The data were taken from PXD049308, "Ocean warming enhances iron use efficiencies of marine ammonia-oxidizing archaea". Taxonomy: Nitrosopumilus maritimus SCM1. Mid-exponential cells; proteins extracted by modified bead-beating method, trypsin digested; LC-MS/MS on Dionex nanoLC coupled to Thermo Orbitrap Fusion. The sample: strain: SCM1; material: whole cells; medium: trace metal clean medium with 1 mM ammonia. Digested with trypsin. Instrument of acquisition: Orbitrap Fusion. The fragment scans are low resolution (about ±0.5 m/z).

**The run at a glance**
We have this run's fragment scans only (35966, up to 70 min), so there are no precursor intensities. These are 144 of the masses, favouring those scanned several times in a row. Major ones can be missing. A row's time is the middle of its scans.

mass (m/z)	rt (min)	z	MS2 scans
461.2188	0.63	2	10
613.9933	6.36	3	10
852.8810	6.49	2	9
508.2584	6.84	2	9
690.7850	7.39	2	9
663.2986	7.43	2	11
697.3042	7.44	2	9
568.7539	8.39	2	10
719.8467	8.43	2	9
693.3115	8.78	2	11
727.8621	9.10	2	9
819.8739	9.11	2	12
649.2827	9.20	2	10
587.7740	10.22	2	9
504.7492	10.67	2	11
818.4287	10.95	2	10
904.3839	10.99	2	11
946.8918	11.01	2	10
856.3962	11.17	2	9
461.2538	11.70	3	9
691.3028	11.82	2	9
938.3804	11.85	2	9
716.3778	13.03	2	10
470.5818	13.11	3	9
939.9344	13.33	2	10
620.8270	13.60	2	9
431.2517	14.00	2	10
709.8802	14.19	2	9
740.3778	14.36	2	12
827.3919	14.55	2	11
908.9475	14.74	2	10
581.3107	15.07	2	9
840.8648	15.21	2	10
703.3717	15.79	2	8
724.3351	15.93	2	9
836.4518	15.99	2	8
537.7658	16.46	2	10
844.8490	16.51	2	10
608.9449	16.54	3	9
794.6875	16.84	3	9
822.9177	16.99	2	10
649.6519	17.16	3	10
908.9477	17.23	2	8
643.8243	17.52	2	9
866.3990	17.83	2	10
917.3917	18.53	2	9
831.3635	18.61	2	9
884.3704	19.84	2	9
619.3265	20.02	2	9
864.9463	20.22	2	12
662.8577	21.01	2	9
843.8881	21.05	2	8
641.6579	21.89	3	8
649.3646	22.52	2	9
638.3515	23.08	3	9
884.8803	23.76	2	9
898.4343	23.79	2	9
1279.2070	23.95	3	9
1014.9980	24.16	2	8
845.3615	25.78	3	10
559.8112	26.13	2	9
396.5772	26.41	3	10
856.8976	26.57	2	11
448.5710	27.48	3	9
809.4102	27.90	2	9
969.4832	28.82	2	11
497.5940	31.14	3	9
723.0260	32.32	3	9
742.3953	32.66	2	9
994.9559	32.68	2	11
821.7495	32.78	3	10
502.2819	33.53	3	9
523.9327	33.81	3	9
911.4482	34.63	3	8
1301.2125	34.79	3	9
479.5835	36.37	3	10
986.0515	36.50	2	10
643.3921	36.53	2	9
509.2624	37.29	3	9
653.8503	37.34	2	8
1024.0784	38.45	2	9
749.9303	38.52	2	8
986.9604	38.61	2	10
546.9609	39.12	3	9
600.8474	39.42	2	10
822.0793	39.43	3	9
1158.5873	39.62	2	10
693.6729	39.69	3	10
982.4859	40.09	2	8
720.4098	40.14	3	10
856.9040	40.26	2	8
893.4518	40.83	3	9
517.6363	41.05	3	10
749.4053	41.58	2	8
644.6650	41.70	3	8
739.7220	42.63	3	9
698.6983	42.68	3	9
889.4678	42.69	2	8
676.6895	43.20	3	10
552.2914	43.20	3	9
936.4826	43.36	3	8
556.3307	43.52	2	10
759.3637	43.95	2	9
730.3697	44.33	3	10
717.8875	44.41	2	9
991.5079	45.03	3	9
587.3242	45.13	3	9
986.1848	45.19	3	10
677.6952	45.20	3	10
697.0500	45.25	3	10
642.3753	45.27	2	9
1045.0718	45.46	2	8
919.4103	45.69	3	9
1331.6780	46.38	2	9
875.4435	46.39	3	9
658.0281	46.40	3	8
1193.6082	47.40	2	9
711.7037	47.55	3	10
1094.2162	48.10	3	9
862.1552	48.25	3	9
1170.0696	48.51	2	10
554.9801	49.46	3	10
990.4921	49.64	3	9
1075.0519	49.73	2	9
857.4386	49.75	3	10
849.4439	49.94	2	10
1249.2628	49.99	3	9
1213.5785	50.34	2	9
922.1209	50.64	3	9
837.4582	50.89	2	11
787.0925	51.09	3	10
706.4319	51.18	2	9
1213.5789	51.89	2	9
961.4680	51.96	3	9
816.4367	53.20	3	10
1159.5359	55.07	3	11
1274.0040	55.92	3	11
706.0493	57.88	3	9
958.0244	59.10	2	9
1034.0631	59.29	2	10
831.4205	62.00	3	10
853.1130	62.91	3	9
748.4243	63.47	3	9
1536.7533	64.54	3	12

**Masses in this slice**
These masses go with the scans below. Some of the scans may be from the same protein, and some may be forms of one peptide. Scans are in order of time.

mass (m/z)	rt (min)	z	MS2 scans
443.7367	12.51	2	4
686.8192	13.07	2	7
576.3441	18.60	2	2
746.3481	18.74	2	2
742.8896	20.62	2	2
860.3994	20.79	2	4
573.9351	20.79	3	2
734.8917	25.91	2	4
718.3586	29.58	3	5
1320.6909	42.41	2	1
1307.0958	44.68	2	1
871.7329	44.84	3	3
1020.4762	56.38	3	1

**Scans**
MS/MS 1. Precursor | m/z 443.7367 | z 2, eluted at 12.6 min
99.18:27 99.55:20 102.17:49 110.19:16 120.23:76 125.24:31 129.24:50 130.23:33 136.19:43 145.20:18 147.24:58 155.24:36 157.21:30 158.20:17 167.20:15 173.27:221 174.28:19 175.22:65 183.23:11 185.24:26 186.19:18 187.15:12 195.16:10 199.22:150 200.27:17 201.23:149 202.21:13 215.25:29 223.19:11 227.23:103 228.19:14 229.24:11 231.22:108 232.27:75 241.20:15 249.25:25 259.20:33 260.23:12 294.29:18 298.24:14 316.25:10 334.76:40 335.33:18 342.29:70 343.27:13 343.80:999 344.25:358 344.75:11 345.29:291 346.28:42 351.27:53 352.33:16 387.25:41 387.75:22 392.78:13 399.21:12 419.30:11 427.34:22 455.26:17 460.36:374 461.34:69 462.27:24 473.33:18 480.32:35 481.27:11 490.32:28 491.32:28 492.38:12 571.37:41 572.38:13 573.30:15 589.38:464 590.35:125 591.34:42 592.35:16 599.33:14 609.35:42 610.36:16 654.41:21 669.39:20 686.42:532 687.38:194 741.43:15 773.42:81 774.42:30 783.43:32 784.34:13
Fragment assignments:
y1-H2O	157.21
a2	173.27
y1	175.22
b2	201.23
y2-NH3	215.25
y2	232.27
y6^2	343.80
y3	345.29
y7^2	387.25
b4	427.34
y4	460.36
y4 M+1	461.34
y5-H2O	571.37
y5	589.38
y5 M+1	590.35
y6-NH3	669.39
y6	686.42
y6 M+1	687.38
y7	773.42
y7 M+1	774.42
Rank 1: LSPEDIGR
Assignment confidence: secure
Source protein: Hydroxymethylglutaryl-CoA synthase (Nmar_0828, A9A5L3)

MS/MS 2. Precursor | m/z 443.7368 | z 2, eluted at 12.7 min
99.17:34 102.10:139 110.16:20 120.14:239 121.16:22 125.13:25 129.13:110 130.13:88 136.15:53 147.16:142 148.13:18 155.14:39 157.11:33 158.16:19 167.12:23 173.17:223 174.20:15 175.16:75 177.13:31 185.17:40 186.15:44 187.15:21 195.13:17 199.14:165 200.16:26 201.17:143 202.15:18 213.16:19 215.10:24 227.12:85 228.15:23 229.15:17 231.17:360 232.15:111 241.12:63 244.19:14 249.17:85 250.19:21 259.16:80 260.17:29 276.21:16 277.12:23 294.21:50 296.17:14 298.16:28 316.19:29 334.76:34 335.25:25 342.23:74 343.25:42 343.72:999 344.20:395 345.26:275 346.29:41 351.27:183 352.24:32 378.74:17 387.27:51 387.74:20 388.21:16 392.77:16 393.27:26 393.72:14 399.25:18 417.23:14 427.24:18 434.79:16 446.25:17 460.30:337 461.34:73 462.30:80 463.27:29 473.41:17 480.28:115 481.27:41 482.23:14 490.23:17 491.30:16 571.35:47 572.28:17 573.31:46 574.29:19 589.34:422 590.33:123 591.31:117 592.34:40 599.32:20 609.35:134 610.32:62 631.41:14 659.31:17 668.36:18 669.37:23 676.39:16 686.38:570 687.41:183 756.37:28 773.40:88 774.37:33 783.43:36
The same precursor as scan 1 and at about the same time. Shared peaks include scan 1's y2, y3, y4, y5, y6, y6^2, y7 and y7^2.
Fragment assignments:
y1-H2O	157.11
a2	173.17
y1	175.16
b2	201.17
y2-NH3	215.10
y2	232.15
b3	298.16
y6^2	343.72
y3	345.26
y7^2	387.27
y4	460.30
y4 M+1	461.34
y5-H2O	571.35
y5	589.34
y5 M+1	590.33
y6-NH3	669.37
y6	686.38
y6 M+1	687.41
y7-NH3	756.37
y7	773.40
y7 M+1	774.37
Rank 1: LSPEDIGR
Assignment confidence: secure
Source protein: Hydroxymethylglutaryl-CoA synthase (Nmar_0828, A9A5L3)

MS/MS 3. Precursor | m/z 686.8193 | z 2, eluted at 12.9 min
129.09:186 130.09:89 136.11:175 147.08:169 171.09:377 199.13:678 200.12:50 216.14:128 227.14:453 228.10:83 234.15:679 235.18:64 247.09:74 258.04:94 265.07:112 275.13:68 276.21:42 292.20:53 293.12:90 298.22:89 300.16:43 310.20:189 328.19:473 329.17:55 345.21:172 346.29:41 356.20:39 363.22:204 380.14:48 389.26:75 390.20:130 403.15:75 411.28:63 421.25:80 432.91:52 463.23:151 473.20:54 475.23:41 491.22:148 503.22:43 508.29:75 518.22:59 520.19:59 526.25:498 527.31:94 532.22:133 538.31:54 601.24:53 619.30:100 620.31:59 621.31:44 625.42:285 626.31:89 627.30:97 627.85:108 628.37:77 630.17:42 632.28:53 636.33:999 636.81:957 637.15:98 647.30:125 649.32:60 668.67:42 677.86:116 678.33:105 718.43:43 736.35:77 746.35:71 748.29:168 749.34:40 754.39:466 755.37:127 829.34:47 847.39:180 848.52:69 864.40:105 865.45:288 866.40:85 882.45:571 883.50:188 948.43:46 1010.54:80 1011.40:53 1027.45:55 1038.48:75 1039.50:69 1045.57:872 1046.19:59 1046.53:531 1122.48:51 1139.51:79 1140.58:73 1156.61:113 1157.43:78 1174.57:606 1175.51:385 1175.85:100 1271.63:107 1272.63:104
Fragment assignments:
y1-H2O	129.09
imm Y	136.11
y1	147.08
a2	171.09
b2	199.13
y2-H2O	216.14
y2	234.15
a3	300.16
b3-H2O	310.20
b3	328.19
y3-H2O	345.21
y3	363.22
a4	463.23
b4-H2O	473.20
b4	491.22
y4-H2O	508.29
y4	526.25
y4 M+1	527.31
b5-H2O	601.24
b5	619.30
y5	625.42
y5 M+1	626.31
y10^2	636.33
parent-H2O^2	677.86
y6-H2O	736.35
b6	748.29
b6 M+1	749.34
y6	754.39
y6 M+1	755.37
b7-H2O	829.34
b7	847.39
b7 M+1	848.52
y7-H2O	864.40
y7-NH3	865.45
y7-NH3 M+1	866.40
y7	882.45
y7 M+1	883.50
b8	1010.54
b8 M+1	1011.40
y8-H2O	1027.45
y8	1045.57
b9-NH3	1122.48
b9	1139.51
b9 M+1	1140.58
y9-H2O	1156.61
y9	1174.57
y9 M+1	1175.51
y10	1271.63
y10 M+1	1272.63
Rank 1: TPEYQEVYESK
Assignment confidence: secure
Source protein: Hydroxymethylglutaryl-CoA synthase (Nmar_0828, A9A5L3)

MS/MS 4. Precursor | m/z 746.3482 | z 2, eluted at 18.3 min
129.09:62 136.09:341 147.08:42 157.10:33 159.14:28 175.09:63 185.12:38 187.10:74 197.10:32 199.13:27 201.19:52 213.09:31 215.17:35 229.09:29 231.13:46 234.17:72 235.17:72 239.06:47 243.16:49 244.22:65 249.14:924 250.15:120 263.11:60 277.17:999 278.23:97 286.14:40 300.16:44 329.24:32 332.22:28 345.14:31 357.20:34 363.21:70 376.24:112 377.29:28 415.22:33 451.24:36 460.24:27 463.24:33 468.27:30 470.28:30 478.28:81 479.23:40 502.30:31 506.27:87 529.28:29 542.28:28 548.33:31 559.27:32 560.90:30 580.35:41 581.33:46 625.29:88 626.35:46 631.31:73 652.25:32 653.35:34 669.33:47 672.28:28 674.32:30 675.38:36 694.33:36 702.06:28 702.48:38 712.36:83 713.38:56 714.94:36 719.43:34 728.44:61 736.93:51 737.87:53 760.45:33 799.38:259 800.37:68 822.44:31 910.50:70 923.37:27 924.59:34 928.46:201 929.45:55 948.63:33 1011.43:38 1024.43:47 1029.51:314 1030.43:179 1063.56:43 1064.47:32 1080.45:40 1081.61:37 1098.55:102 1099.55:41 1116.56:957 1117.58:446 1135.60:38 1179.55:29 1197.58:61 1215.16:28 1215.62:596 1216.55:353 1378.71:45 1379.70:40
Fragment assignments:
y1-H2O	129.09
imm Y	136.09
y1	147.08
y2	234.17
a2	249.14
b2	277.17
y3	363.21
b3	376.24
b3 M+1	377.29
y4-H2O	460.24
b4	463.24
y4	478.28
y9-H2O^2	506.27
y5	625.29
y5 M+1	626.35
b6-H2O	675.38
y6-H2O	694.33
y6	712.36
y7	799.38
y7 M+1	800.37
y8-H2O	910.50
y8	928.46
y8 M+1	929.45
y9-H2O	1011.43
y9	1029.51
y9 M+1	1030.43
y10-H2O	1098.55
y10	1116.56
y10 M+1	1117.58
y11-H2O	1197.58
y11	1215.62
y11 M+1	1216.55
y12	1378.71
y12 M+1	1379.70
Rank 1: LYVSTESSFDESK
Assignment confidence: secure
Source protein: Hydroxymethylglutaryl-CoA synthase (Nmar_0828, A9A5L3)

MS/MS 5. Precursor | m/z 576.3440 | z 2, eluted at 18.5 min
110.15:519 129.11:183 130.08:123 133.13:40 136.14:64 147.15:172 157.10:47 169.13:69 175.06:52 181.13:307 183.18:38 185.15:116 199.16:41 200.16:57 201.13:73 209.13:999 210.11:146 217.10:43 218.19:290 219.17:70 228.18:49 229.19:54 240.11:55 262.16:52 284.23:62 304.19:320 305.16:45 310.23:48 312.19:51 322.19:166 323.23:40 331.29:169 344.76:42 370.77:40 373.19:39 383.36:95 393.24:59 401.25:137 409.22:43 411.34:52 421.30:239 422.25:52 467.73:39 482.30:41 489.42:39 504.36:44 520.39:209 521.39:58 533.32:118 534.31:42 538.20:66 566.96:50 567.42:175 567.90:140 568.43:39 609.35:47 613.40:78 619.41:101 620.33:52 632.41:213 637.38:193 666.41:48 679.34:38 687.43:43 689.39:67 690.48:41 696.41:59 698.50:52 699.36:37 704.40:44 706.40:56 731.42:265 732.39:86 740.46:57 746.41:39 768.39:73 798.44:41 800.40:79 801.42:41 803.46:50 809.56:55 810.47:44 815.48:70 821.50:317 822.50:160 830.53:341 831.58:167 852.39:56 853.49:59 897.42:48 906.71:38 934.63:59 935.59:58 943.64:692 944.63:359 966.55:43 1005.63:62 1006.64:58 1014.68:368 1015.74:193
Fragment assignments:
y1-H2O	129.11
y1	147.15
a2	181.13
y2-H2O	200.16
y2-NH3	201.13
b2	209.13
y2	218.19
b3-H2O	304.19
b3	322.19
y3	331.29
a4	393.24
b4	421.30
b4 M+1	422.25
b5	520.39
b5 M+1	521.39
y5	533.32
y5 M+1	534.31
parent-H2O^2	567.42
b6	619.41
b6 M+1	620.33
y6	632.41
b7	706.40
y7	731.42
y7 M+1	732.39
b8-H2O	803.46
b8	821.50
b8 M+1	822.50
y8	830.53
y8 M+1	831.58
b9	934.63
y9	943.64
y9 M+1	944.63
b10	1005.63
y10	1014.68
y10 M+1	1015.74
Rank 1: HALVVVSDIAK
Assignment confidence: secure
Source protein: Hydroxymethylglutaryl-CoA synthase (Nmar_0828, A9A5L3)

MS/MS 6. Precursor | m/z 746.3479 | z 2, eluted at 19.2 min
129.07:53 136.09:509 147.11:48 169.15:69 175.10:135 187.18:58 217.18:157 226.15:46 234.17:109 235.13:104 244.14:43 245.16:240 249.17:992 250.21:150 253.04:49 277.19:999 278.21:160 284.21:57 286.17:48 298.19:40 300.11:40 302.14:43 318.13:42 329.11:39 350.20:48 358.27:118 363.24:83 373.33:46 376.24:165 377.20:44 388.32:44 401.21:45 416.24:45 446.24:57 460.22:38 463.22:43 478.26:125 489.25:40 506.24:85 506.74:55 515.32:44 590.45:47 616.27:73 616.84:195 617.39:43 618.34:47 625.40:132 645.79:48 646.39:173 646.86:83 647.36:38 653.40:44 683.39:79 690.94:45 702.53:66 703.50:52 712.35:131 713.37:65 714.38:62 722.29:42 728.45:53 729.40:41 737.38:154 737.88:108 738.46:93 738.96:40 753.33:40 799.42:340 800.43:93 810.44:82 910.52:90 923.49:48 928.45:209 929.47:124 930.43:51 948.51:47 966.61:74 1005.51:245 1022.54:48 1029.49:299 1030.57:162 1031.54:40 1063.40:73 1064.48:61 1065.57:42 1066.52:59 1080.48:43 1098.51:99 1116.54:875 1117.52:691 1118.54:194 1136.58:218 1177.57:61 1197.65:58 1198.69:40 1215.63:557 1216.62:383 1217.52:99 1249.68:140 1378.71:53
Same precursor as scan 4. The peaks in common include that scan's y5, y6, y7, y8, y9, y10, y11 and y12.
Fragment assignments:
y1-H2O	129.07
imm Y	136.09
y1	147.11
y2-NH3	217.18
y2	234.17
a2	249.17
b2	277.19
b3-H2O	358.27
y3	363.24
b3	376.24
b3 M+1	377.20
y4-H2O	460.22
b4	463.22
y4	478.26
y9-H2O^2	506.24
y9^2	515.32
y5	625.40
y6	712.35
y6 M+1	713.37
parent-H2O^2	737.38
y7	799.42
y7 M+1	800.43
y8-H2O	910.52
y8	928.45
y8 M+1	929.47
y9	1029.49
y9 M+1	1030.57
y10-H2O	1098.51
y10	1116.54
y10 M+1	1117.52
y11-H2O	1197.65
y11-H2O M+1	1198.69
y11	1215.63
y11 M+1	1216.62
y12	1378.71
Rank 1: LYVSTESSFDESK
Assignment confidence: secure
Source protein: Hydroxymethylglutaryl-CoA synthase (Nmar_0828, A9A5L3)

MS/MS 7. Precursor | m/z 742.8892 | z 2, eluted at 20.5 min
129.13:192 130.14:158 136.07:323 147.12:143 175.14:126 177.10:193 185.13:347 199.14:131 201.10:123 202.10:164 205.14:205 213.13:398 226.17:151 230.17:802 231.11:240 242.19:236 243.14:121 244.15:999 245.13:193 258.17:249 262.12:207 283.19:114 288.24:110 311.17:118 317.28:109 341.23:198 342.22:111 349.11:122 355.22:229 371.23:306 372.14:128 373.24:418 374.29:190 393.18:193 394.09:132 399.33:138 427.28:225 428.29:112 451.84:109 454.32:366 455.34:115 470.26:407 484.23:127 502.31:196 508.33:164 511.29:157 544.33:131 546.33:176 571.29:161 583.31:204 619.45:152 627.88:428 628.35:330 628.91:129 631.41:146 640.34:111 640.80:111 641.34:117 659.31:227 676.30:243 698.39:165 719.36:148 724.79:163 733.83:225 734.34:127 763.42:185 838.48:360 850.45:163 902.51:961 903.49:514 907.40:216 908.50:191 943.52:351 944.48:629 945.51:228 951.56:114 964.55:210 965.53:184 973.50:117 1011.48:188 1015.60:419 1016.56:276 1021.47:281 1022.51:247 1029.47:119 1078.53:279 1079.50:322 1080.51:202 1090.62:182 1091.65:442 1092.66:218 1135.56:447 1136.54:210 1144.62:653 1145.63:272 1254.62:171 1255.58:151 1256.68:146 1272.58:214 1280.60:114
Fragment assignments:
y1-H2O	129.13
y1	147.12
a2	185.13
b2	213.13
y2-H2O	226.17
y2	244.15
b3	341.23
y8^2	451.84
y4	454.32
y4 M+1	455.34
b4	470.26
y9^2	508.33
y5 or b5	583.31
b6	640.34
y6	698.39
parent-H2O^2	733.83
y8	902.51
y8 M+1	903.49
y9	1015.60
y9 M+1	1016.56
y10	1144.62
y10 M+1	1145.63
y11-H2O	1254.62
y11	1272.58
Rank 1: VLQEIGM(+15.99)DEPIPK
Assignment confidence: secure
Source protein: Hydroxymethylglutaryl-CoA synthase (Nmar_0828, A9A5L3)

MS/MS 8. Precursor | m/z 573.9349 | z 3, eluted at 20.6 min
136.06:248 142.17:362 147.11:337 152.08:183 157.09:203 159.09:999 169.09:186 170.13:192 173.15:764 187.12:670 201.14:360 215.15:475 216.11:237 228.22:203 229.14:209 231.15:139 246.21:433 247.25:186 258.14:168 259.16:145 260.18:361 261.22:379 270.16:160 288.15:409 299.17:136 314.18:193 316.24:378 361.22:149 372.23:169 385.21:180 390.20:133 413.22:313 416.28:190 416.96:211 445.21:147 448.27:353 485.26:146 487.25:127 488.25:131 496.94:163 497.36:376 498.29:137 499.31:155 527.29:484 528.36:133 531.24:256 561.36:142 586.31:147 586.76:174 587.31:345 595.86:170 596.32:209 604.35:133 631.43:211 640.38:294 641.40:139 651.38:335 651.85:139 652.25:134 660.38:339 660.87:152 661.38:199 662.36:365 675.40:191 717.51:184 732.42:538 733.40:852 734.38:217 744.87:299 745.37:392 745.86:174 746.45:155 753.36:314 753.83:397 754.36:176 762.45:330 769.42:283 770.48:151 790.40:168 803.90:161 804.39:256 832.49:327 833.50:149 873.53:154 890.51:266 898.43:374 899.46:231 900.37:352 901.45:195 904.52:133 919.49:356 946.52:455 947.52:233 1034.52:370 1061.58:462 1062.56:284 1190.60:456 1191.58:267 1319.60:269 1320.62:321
Fragment assignments:
imm Y	136.06
y1	147.11
imm W	159.09
a2	187.12
b2	215.15
y2	261.22
y3-H2O	372.23
y6^2	385.21
y3	390.20
y4	527.29
y4 M+1	528.36
y8^2	531.24
y9^2	595.86
y5	640.38
y5 M+1	641.40
y10^2	660.38
y11^2	753.36
y6	769.42
y6 M+1	770.48
y12^2	803.90
y7	898.43
y7 M+1	899.46
y8	1061.58
y8 M+1	1062.56
y9	1190.60
y9 M+1	1191.58
y10	1319.60
Rank 1: LTWEEYEELHENK
Assignment confidence: secure
Source protein: Hydroxymethylglutaryl-CoA synthase (Nmar_0828, A9A5L3)

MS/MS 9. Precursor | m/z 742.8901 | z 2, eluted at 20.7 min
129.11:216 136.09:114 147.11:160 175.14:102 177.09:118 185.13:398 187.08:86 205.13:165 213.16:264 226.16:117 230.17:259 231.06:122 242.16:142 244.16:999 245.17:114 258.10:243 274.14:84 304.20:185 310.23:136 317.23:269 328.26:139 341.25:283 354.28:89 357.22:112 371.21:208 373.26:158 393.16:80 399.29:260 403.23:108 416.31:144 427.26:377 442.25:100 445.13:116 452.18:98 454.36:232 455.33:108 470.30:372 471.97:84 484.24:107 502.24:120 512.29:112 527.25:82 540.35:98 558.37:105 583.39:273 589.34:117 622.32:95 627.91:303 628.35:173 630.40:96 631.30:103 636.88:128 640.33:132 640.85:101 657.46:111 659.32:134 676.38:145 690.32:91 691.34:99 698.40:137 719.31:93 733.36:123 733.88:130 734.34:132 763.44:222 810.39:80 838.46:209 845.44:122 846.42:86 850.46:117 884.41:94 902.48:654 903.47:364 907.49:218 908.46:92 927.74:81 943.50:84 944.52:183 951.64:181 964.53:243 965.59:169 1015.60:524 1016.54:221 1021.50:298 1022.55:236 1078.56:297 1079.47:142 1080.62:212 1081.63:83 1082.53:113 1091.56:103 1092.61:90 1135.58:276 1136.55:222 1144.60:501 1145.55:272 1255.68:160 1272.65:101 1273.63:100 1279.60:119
The same precursor as scan 7 and at about the same time. The peaks in common include that scan's y1, y2, y4, y6, y8, y9, y10 and y11.
Fragment assignments:
y1-H2O	129.11
y1	147.11
a2	185.13
b2	213.16
y2-H2O	226.16
y2	244.16
b3	341.25
y3	357.22
y4	454.36
b4	470.30
y5 or b5	583.39
y11-H2O^2	627.91
y11^2	636.88
b6	640.33
y6	698.40
parent-H2O^2	733.88
y7	845.44
b8-H2O or y8-H2O	884.41
y8	902.48
y8 M+1	903.47
y9	1015.60
y9 M+1	1016.54
y10	1144.60
y10 M+1	1145.55
y11	1272.65
y11 M+1	1273.63
Rank 1: VLQEIGM(+15.99)DEPIPK
Assignment confidence: secure
Source protein: Hydroxymethylglutaryl-CoA synthase (Nmar_0828, A9A5L3)

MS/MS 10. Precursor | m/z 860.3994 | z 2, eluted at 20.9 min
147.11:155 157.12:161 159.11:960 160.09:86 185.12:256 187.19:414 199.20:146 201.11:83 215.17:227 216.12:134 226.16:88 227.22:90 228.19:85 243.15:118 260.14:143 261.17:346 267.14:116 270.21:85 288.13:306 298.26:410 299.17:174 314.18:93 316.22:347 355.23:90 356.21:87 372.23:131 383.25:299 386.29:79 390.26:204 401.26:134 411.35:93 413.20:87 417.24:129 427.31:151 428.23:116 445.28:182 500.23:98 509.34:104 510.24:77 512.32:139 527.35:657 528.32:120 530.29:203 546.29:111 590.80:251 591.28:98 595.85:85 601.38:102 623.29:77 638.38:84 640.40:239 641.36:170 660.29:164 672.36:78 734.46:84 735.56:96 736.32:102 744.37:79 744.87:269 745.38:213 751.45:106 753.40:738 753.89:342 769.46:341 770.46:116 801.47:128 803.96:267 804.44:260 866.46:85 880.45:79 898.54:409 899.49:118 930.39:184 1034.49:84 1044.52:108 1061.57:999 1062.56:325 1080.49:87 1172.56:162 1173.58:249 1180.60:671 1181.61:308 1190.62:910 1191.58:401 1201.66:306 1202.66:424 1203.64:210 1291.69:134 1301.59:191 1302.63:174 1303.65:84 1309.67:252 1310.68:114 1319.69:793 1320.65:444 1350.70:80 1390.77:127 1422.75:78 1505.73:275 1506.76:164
The same neutral mass as scan 8, in a different charge state and at about the same time. Recurring here: scan 8's y6, y7, y8, y9, y9^2, y10, y11^2 and y12^2.
Fragment assignments:
y1	147.11
imm W	159.11
a2	187.19
b2	215.17
y2-H2O	243.15
y2	261.17
y3-H2O	372.23
b3-H2O	383.25
y3	390.26
b3	401.26
y4-H2O	509.34
b4-H2O	512.32
y4	527.35
y4 M+1	528.32
b4	530.29
y9^2	595.85
y5-NH3	623.29
y5	640.40
y11-H2O^2	744.37
y6-H2O	751.45
y11^2	753.40
y6	769.46
y6 M+1	770.46
y12^2	803.96
b6-H2O	804.44
y7-H2O	880.45
y7	898.54
y7 M+1	899.49
y8-NH3	1044.52
y8	1061.57
y8 M+1	1062.56
b8	1080.49
y9-H2O	1172.56
y9-NH3	1173.58
y9	1190.62
y9 M+1	1191.58
y10	1319.69
y10 M+1	1320.65
y11	1505.73
y11 M+1	1506.76
Rank 1: LTWEEYEELHENK
Assignment confidence: secure
Source protein: Hydroxymethylglutaryl-CoA synthase (Nmar_0828, A9A5L3)

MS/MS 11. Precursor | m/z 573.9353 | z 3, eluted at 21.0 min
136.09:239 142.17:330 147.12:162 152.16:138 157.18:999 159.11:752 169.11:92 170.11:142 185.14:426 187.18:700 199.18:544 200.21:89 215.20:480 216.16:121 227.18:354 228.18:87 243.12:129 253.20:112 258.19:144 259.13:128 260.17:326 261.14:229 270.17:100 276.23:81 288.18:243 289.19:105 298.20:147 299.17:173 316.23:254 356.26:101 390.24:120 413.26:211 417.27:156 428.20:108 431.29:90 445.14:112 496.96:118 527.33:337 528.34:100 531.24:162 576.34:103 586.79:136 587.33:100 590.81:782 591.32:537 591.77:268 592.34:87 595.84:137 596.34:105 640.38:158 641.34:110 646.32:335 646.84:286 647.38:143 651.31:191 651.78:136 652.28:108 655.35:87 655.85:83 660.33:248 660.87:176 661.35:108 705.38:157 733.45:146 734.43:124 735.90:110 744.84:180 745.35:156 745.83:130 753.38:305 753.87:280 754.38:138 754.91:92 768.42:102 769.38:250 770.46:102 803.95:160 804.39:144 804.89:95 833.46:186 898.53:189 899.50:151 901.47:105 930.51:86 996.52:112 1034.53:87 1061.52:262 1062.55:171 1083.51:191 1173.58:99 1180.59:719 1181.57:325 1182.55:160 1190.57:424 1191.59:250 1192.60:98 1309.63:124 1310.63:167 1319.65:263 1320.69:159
The same neutral mass as scan 10, in a different charge state and at about the same time. Recurring here: that scan's y6, y7, y8, y9, y9^2, y10, y11^2 and y12^2.
Fragment assignments:
imm Y	136.09
y1	147.12
imm W	159.11
a2	187.18
b2	215.20
y3	390.24
y4	527.33
y4 M+1	528.34
y8^2	531.24
y9^2	595.84
y5	640.38
y10^2	660.33
y11^2	753.38
y6	769.38
y6 M+1	770.46
y12^2	803.95
y7	898.53
y8	1061.52
y8 M+1	1062.55
y9	1190.57
y9 M+1	1191.59
y10	1319.65
y10 M+1	1320.69
Rank 1: LTWEEYEELHENK
Assignment confidence: secure
Source protein: Hydroxymethylglutaryl-CoA synthase (Nmar_0828, A9A5L3)

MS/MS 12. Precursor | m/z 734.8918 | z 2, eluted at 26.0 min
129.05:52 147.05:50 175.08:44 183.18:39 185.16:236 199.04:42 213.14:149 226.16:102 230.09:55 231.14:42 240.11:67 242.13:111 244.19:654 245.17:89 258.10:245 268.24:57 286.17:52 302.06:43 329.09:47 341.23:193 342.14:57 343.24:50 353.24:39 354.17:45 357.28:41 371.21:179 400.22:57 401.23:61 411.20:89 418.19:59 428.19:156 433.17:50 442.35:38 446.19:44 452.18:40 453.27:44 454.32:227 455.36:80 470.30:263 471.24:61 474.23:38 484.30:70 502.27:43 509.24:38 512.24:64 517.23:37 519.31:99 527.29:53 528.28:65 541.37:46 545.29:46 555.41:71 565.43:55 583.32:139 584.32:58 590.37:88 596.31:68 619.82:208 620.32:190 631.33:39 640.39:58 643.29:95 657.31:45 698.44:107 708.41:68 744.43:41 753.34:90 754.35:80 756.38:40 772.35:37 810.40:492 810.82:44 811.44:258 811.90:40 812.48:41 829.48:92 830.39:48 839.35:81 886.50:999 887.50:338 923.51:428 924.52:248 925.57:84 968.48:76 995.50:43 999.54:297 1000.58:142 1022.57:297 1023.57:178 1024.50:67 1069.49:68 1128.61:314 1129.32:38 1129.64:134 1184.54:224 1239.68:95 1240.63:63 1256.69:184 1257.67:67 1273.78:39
Against scan 7, this peptide measures about 15.99 Da lighter. Recurring here: that scan's b2, b3, b4, b6, y1, y2, y4 and y6. Moved by the same mass: that scan's y8 to 886.50, y9 to 999.54, y10 to 1128.61, y11 to 1256.69.
Fragment assignments:
y1-H2O	129.05
y1	147.05
a2	185.16
b2	213.14
y2-H2O	226.16
y2	244.19
b3	341.23
y3	357.28
a4	442.35
b4-H2O	452.18
b4-NH3	453.27
y4	454.32
y4 M+1	455.36
b4	470.30
b4 M+1	471.24
a5	555.41
y5 or b5	583.32
y11-H2O^2	619.82
b6	640.39
y6	698.44
b7-H2O	753.34
y7	829.48
y7 M+1	830.39
y8	886.50
y8 M+1	887.50
y9	999.54
y9 M+1	1000.58
y10	1128.61
y11-NH3	1239.68
y11-NH3 M+1	1240.63
y11	1256.69
y11 M+1	1257.67
Rank 1: VLQEIGMDEPIPK
Assignment confidence: secure
Source protein: Hydroxymethylglutaryl-CoA synthase (Nmar_0828, A9A5L3)

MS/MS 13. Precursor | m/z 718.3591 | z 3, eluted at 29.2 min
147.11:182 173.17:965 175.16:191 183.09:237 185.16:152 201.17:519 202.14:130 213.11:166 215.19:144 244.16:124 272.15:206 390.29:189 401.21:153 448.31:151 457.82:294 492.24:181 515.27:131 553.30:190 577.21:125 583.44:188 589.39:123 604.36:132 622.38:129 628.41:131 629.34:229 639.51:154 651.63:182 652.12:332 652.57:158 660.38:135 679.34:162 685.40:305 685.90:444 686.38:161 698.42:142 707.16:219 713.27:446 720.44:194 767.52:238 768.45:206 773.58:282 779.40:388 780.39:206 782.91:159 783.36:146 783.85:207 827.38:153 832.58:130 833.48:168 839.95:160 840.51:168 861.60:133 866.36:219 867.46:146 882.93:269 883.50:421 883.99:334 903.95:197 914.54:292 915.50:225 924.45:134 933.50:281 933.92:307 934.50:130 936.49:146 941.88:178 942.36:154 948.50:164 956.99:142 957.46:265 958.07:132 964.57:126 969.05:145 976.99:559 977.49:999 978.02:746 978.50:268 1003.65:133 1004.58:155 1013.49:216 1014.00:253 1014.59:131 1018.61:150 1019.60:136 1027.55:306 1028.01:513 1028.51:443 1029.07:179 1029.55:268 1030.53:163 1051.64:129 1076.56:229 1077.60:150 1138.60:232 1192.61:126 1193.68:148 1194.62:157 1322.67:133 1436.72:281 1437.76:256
Fragment assignments:
y1	147.11
a2	173.17
b2-H2O	183.09
b2	201.17
y4	448.31
b6	589.39
y5	604.36
y16^3	652.12
y6	767.52
y12^2	782.91
b8	832.58
y14^2	882.93
y7	914.54
y15^2	933.92
y16^2	976.99
y17^2	1027.55
y9	1192.61
y11	1436.72
y11 M+1	1437.76
Rank 1: VTSTSIKDEYDFYRPFGK
Assignment confidence: secure
Source protein: Hydroxymethylglutaryl-CoA synthase (Nmar_0828, A9A5L3)

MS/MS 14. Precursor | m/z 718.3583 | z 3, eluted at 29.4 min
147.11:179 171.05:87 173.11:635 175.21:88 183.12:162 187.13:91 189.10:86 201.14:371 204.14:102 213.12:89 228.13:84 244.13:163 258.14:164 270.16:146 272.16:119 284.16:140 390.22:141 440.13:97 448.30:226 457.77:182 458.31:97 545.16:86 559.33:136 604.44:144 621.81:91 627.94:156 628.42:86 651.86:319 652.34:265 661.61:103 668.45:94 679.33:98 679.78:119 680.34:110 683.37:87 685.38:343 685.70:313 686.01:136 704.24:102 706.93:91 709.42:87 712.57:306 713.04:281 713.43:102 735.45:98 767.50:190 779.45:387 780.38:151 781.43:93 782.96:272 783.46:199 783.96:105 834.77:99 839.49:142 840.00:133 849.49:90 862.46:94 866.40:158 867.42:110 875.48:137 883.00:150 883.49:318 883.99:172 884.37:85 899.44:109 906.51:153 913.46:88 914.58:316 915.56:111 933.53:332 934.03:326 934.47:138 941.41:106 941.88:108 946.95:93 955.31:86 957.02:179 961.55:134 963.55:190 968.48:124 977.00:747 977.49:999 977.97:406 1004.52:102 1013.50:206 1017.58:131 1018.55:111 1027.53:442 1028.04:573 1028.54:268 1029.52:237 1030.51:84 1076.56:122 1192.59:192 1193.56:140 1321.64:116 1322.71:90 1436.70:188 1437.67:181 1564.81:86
Same precursor as scan 13 and at about the same time. The peaks in common include that scan's y9, y11, y12^2, y14^2, y15^2, y16^2, y16^3 and y17^2.
Fragment assignments:
y1	147.11
a2	173.11
b2-H2O	183.12
y2-NH3	187.13
b2	201.14
y2	204.14
b3-H2O	270.16
y4	448.30
y7^2	457.77
y5	604.44
y16^3	651.86
y10^2	661.61
y17^3	685.70
parent-H2O^3	712.57
y6	767.50
y12^2	782.96
y13^2	839.49
y14^2	883.00
y7	914.58
y7 M+1	915.56
y15^2	933.53
b9	961.55
y16^2	977.00
y17^2	1027.53
y8	1029.52
y8 M+1	1030.51
y9	1192.59
y9 M+1	1193.56
y10	1321.64
y10 M+1	1322.71
y11	1436.70
y11 M+1	1437.67
y12	1564.81
Rank 1: VTSTSIKDEYDFYRPFGK
Assignment confidence: secure
Source protein: Hydroxymethylglutaryl-CoA synthase (Nmar_0828, A9A5L3)

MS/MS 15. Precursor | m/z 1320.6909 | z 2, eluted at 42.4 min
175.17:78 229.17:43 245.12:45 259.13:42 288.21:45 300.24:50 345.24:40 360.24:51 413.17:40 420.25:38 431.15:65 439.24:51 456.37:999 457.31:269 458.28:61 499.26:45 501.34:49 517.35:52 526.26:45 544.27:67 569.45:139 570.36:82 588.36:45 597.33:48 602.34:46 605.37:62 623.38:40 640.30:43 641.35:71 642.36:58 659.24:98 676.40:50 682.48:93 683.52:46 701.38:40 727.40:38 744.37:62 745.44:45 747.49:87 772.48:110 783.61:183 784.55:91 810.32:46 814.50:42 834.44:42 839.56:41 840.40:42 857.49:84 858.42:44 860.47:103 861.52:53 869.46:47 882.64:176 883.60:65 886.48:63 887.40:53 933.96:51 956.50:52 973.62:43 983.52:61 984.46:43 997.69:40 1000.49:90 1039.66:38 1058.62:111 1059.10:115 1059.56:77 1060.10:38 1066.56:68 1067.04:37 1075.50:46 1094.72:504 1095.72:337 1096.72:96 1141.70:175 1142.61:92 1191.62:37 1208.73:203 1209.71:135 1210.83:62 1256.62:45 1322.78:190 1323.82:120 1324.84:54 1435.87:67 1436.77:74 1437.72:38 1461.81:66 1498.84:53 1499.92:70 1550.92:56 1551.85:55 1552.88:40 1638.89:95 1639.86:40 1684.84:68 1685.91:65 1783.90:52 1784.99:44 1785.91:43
Fragment assignments:
y3	420.25
y5-NH3	588.36
y5	605.37
y6	676.40
b8-NH3	727.40
b8	744.37
y7	747.49
b9-H2O	839.56
b9-NH3	840.40
b9	857.49
b9 M+1	858.42
y8	860.47
y8 M+1	861.52
y9	973.62
y11	1141.70
b12	1142.61
y14	1498.84
y16	1684.84
y16 M+1	1685.91
y17	1783.90
y17 M+1	1784.99
Rank 1: GLGVSQMAIVDANQDPAILAANAC(+57.02)LK
Assignment confidence: probable
Source protein: Hydroxymethylglutaryl-CoA synthase (Nmar_0828, A9A5L3)

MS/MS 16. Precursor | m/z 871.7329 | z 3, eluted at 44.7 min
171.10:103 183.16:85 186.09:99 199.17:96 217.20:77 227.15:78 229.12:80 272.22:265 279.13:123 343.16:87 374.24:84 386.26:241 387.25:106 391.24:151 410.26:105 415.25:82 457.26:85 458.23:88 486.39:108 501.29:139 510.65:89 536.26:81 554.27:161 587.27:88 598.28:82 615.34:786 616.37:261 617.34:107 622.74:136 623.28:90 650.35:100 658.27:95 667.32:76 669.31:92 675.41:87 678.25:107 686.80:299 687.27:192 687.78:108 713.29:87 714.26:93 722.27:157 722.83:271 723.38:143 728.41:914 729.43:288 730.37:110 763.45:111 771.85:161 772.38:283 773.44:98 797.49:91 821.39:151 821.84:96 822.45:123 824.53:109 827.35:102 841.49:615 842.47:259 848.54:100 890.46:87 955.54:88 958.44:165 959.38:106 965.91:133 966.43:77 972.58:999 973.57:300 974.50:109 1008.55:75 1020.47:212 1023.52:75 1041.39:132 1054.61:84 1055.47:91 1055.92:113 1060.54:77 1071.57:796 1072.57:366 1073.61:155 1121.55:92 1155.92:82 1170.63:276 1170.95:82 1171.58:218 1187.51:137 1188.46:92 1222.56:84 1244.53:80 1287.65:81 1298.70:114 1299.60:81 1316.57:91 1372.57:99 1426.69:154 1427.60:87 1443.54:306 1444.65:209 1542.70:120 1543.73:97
Fragment assignments:
y2	272.22
b2	279.13
y3	386.26
b3	410.26
y4	501.29
b5-H2O or y9^2	536.26
b5	554.27
y5-NH3	598.28
y5	615.34
y5 M+1	616.37
b12^2	622.74
b13^2	658.27
b14^2	686.80
b15^2	722.27
y6	728.41
y6 M+1	729.43
b16^2	771.85
b17^2	821.39
b8	827.35
y7	841.49
y7 M+1	842.47
y8-NH3	955.54
b9 or y18^2	958.44
y8	972.58
y8 M+1	973.57
b10-H2O	1041.39
y9-NH3	1054.61
y9	1071.57
y9 M+1	1072.57
y10	1170.63
b11	1187.51
b11 M+1	1188.46
b12	1244.53
y12	1298.70
y12 M+1	1299.60
b14	1372.57
y14	1426.69
y14 M+1	1427.60
b15	1443.54
b15 M+1	1444.65
b16	1542.70
b16 M+1	1543.73
Rank 1: YDMGSSGEMTQGAGAVVMLLNDNPR
Assignment confidence: secure
Source protein: Hydroxymethylglutaryl-CoA synthase (Nmar_0828, A9A5L3)

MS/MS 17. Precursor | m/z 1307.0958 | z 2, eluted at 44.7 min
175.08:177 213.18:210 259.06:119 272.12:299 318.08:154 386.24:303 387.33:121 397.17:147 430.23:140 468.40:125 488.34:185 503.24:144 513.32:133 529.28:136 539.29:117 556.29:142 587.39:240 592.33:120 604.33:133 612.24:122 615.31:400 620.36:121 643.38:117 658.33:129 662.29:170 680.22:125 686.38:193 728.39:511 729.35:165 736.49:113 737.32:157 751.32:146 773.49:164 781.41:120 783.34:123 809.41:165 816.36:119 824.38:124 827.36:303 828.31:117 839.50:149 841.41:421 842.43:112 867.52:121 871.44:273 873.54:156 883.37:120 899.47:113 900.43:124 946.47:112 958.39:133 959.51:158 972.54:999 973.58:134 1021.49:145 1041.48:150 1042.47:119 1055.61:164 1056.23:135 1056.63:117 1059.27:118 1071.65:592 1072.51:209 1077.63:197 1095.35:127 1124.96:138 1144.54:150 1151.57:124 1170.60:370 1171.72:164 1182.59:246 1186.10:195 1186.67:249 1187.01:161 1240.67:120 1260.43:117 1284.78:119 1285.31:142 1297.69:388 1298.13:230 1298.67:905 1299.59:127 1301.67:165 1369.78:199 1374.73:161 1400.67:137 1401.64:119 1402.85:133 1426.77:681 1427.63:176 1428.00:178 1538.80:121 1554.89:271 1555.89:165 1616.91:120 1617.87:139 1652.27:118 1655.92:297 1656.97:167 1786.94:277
The same neutral mass as scan 16, at another charge and at about the same time. Recurring here: scan 16's y5, y6, y7, y8, y9, y10, y12 and y14.
Fragment assignments:
y1	175.08
y2	272.12
y3	386.24
y5	615.31
b7-H2O	680.22
y6	728.39
y6 M+1	729.35
b8	827.36
b8 M+1	828.31
y7	841.41
y7 M+1	842.43
b9	958.39
y8	972.54
y8 M+1	973.58
b10-H2O	1041.48
b10-H2O M+1	1042.47
b10	1059.27
y9	1071.65
y9 M+1	1072.51
y10	1170.60
y10 M+1	1171.72
parent-H2O^2	1297.69
y12	1298.67
y12 M+1	1299.59
y13	1369.78
y14	1426.77
y14 M+1	1427.63
y15	1554.89
y15 M+1	1555.89
y16	1655.92
y16 M+1	1656.97
y17	1786.94
Rank 1: YDMGSSGEMTQGAGAVVMLLNDNPR
Assignment confidence: secure
Source protein: Hydroxymethylglutaryl-CoA synthase (Nmar_0828, A9A5L3)

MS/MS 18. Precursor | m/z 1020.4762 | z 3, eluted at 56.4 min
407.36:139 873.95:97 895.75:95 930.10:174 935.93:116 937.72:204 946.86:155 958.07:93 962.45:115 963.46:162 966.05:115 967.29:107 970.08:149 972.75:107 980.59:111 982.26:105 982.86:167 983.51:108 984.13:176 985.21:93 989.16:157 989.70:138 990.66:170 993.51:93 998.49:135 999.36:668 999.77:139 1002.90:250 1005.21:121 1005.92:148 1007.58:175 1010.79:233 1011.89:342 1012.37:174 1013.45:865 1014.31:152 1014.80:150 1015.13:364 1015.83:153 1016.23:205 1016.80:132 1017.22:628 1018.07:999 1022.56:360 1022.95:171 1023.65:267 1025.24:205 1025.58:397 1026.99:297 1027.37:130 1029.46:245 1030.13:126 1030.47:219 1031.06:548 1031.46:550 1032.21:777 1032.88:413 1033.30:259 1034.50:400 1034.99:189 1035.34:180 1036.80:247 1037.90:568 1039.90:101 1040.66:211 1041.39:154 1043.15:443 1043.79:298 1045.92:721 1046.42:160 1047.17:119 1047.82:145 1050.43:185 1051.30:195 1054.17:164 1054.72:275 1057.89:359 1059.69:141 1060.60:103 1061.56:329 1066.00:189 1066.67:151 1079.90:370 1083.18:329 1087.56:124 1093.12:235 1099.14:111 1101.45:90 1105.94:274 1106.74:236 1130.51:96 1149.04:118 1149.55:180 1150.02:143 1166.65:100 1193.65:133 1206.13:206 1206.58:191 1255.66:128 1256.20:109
Fragment assignments:
y18^2 or y9-H2O	998.49
b19-H2O^2	1013.45
b19^2	1022.56
y21^2	1149.04
b11	1193.65
Rank 1: AMNSFVIGMLEQVYGQGAFEHC(+57.02)GGVETK
Assignment confidence: uncertain
Source protein: Hydroxymethylglutaryl-CoA synthase (Nmar_0828, A9A5L3), if the peptide is right

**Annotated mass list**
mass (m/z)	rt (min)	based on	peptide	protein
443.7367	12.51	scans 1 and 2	LSPEDIGR	Hydroxymethylglutaryl-CoA synthase (A9A5L3)
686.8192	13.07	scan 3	TPEYQEVYESK	Hydroxymethylglutaryl-CoA synthase (A9A5L3)
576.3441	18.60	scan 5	HALVVVSDIAK	Hydroxymethylglutaryl-CoA synthase (A9A5L3)
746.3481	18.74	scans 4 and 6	LYVSTESSFDESK	Hydroxymethylglutaryl-CoA synthase (A9A5L3)
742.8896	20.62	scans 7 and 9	VLQEIGM(+15.99)DEPIPK	Hydroxymethylglutaryl-CoA synthase (A9A5L3)
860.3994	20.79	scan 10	LTWEEYEELHENK	Hydroxymethylglutaryl-CoA synthase (A9A5L3)
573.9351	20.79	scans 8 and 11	LTWEEYEELHENK	Hydroxymethylglutaryl-CoA synthase (A9A5L3)
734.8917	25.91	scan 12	VLQEIGMDEPIPK	Hydroxymethylglutaryl-CoA synthase (A9A5L3)
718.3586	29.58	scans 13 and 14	VTSTSIKDEYDFYRPFGK	Hydroxymethylglutaryl-CoA synthase (A9A5L3)
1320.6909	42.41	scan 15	GLGVSQMAIVDANQDPAILAANAC(+57.02)LK	Hydroxymethylglutaryl-CoA synthase (A9A5L3)
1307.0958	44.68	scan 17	YDMGSSGEMTQGAGAVVMLLNDNPR	Hydroxymethylglutaryl-CoA synthase (A9A5L3)
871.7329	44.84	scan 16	YDMGSSGEMTQGAGAVVMLLNDNPR	Hydroxymethylglutaryl-CoA synthase (A9A5L3)
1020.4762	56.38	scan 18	AMNSFVIGMLEQVYGQGAFEHC(+57.02)GGVETK (uncertain)	Hydroxymethylglutaryl-CoA synthase (A9A5L3), if the peptide is right

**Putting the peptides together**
- Scans 1, 2, 3, 4, 5, 6, 7, 8, 9, 10, 11, 12, 13, 14, 15, 16 and 17: 9 peptides of Hydroxymethylglutaryl-CoA synthase (Nmar_0828, A9A5L3). These scans cover residues 36-61, 68-88, 142-177, 185-202, 283-295, 324-334 and 417-429 of its 464 residues. Scan 18 may belong here too.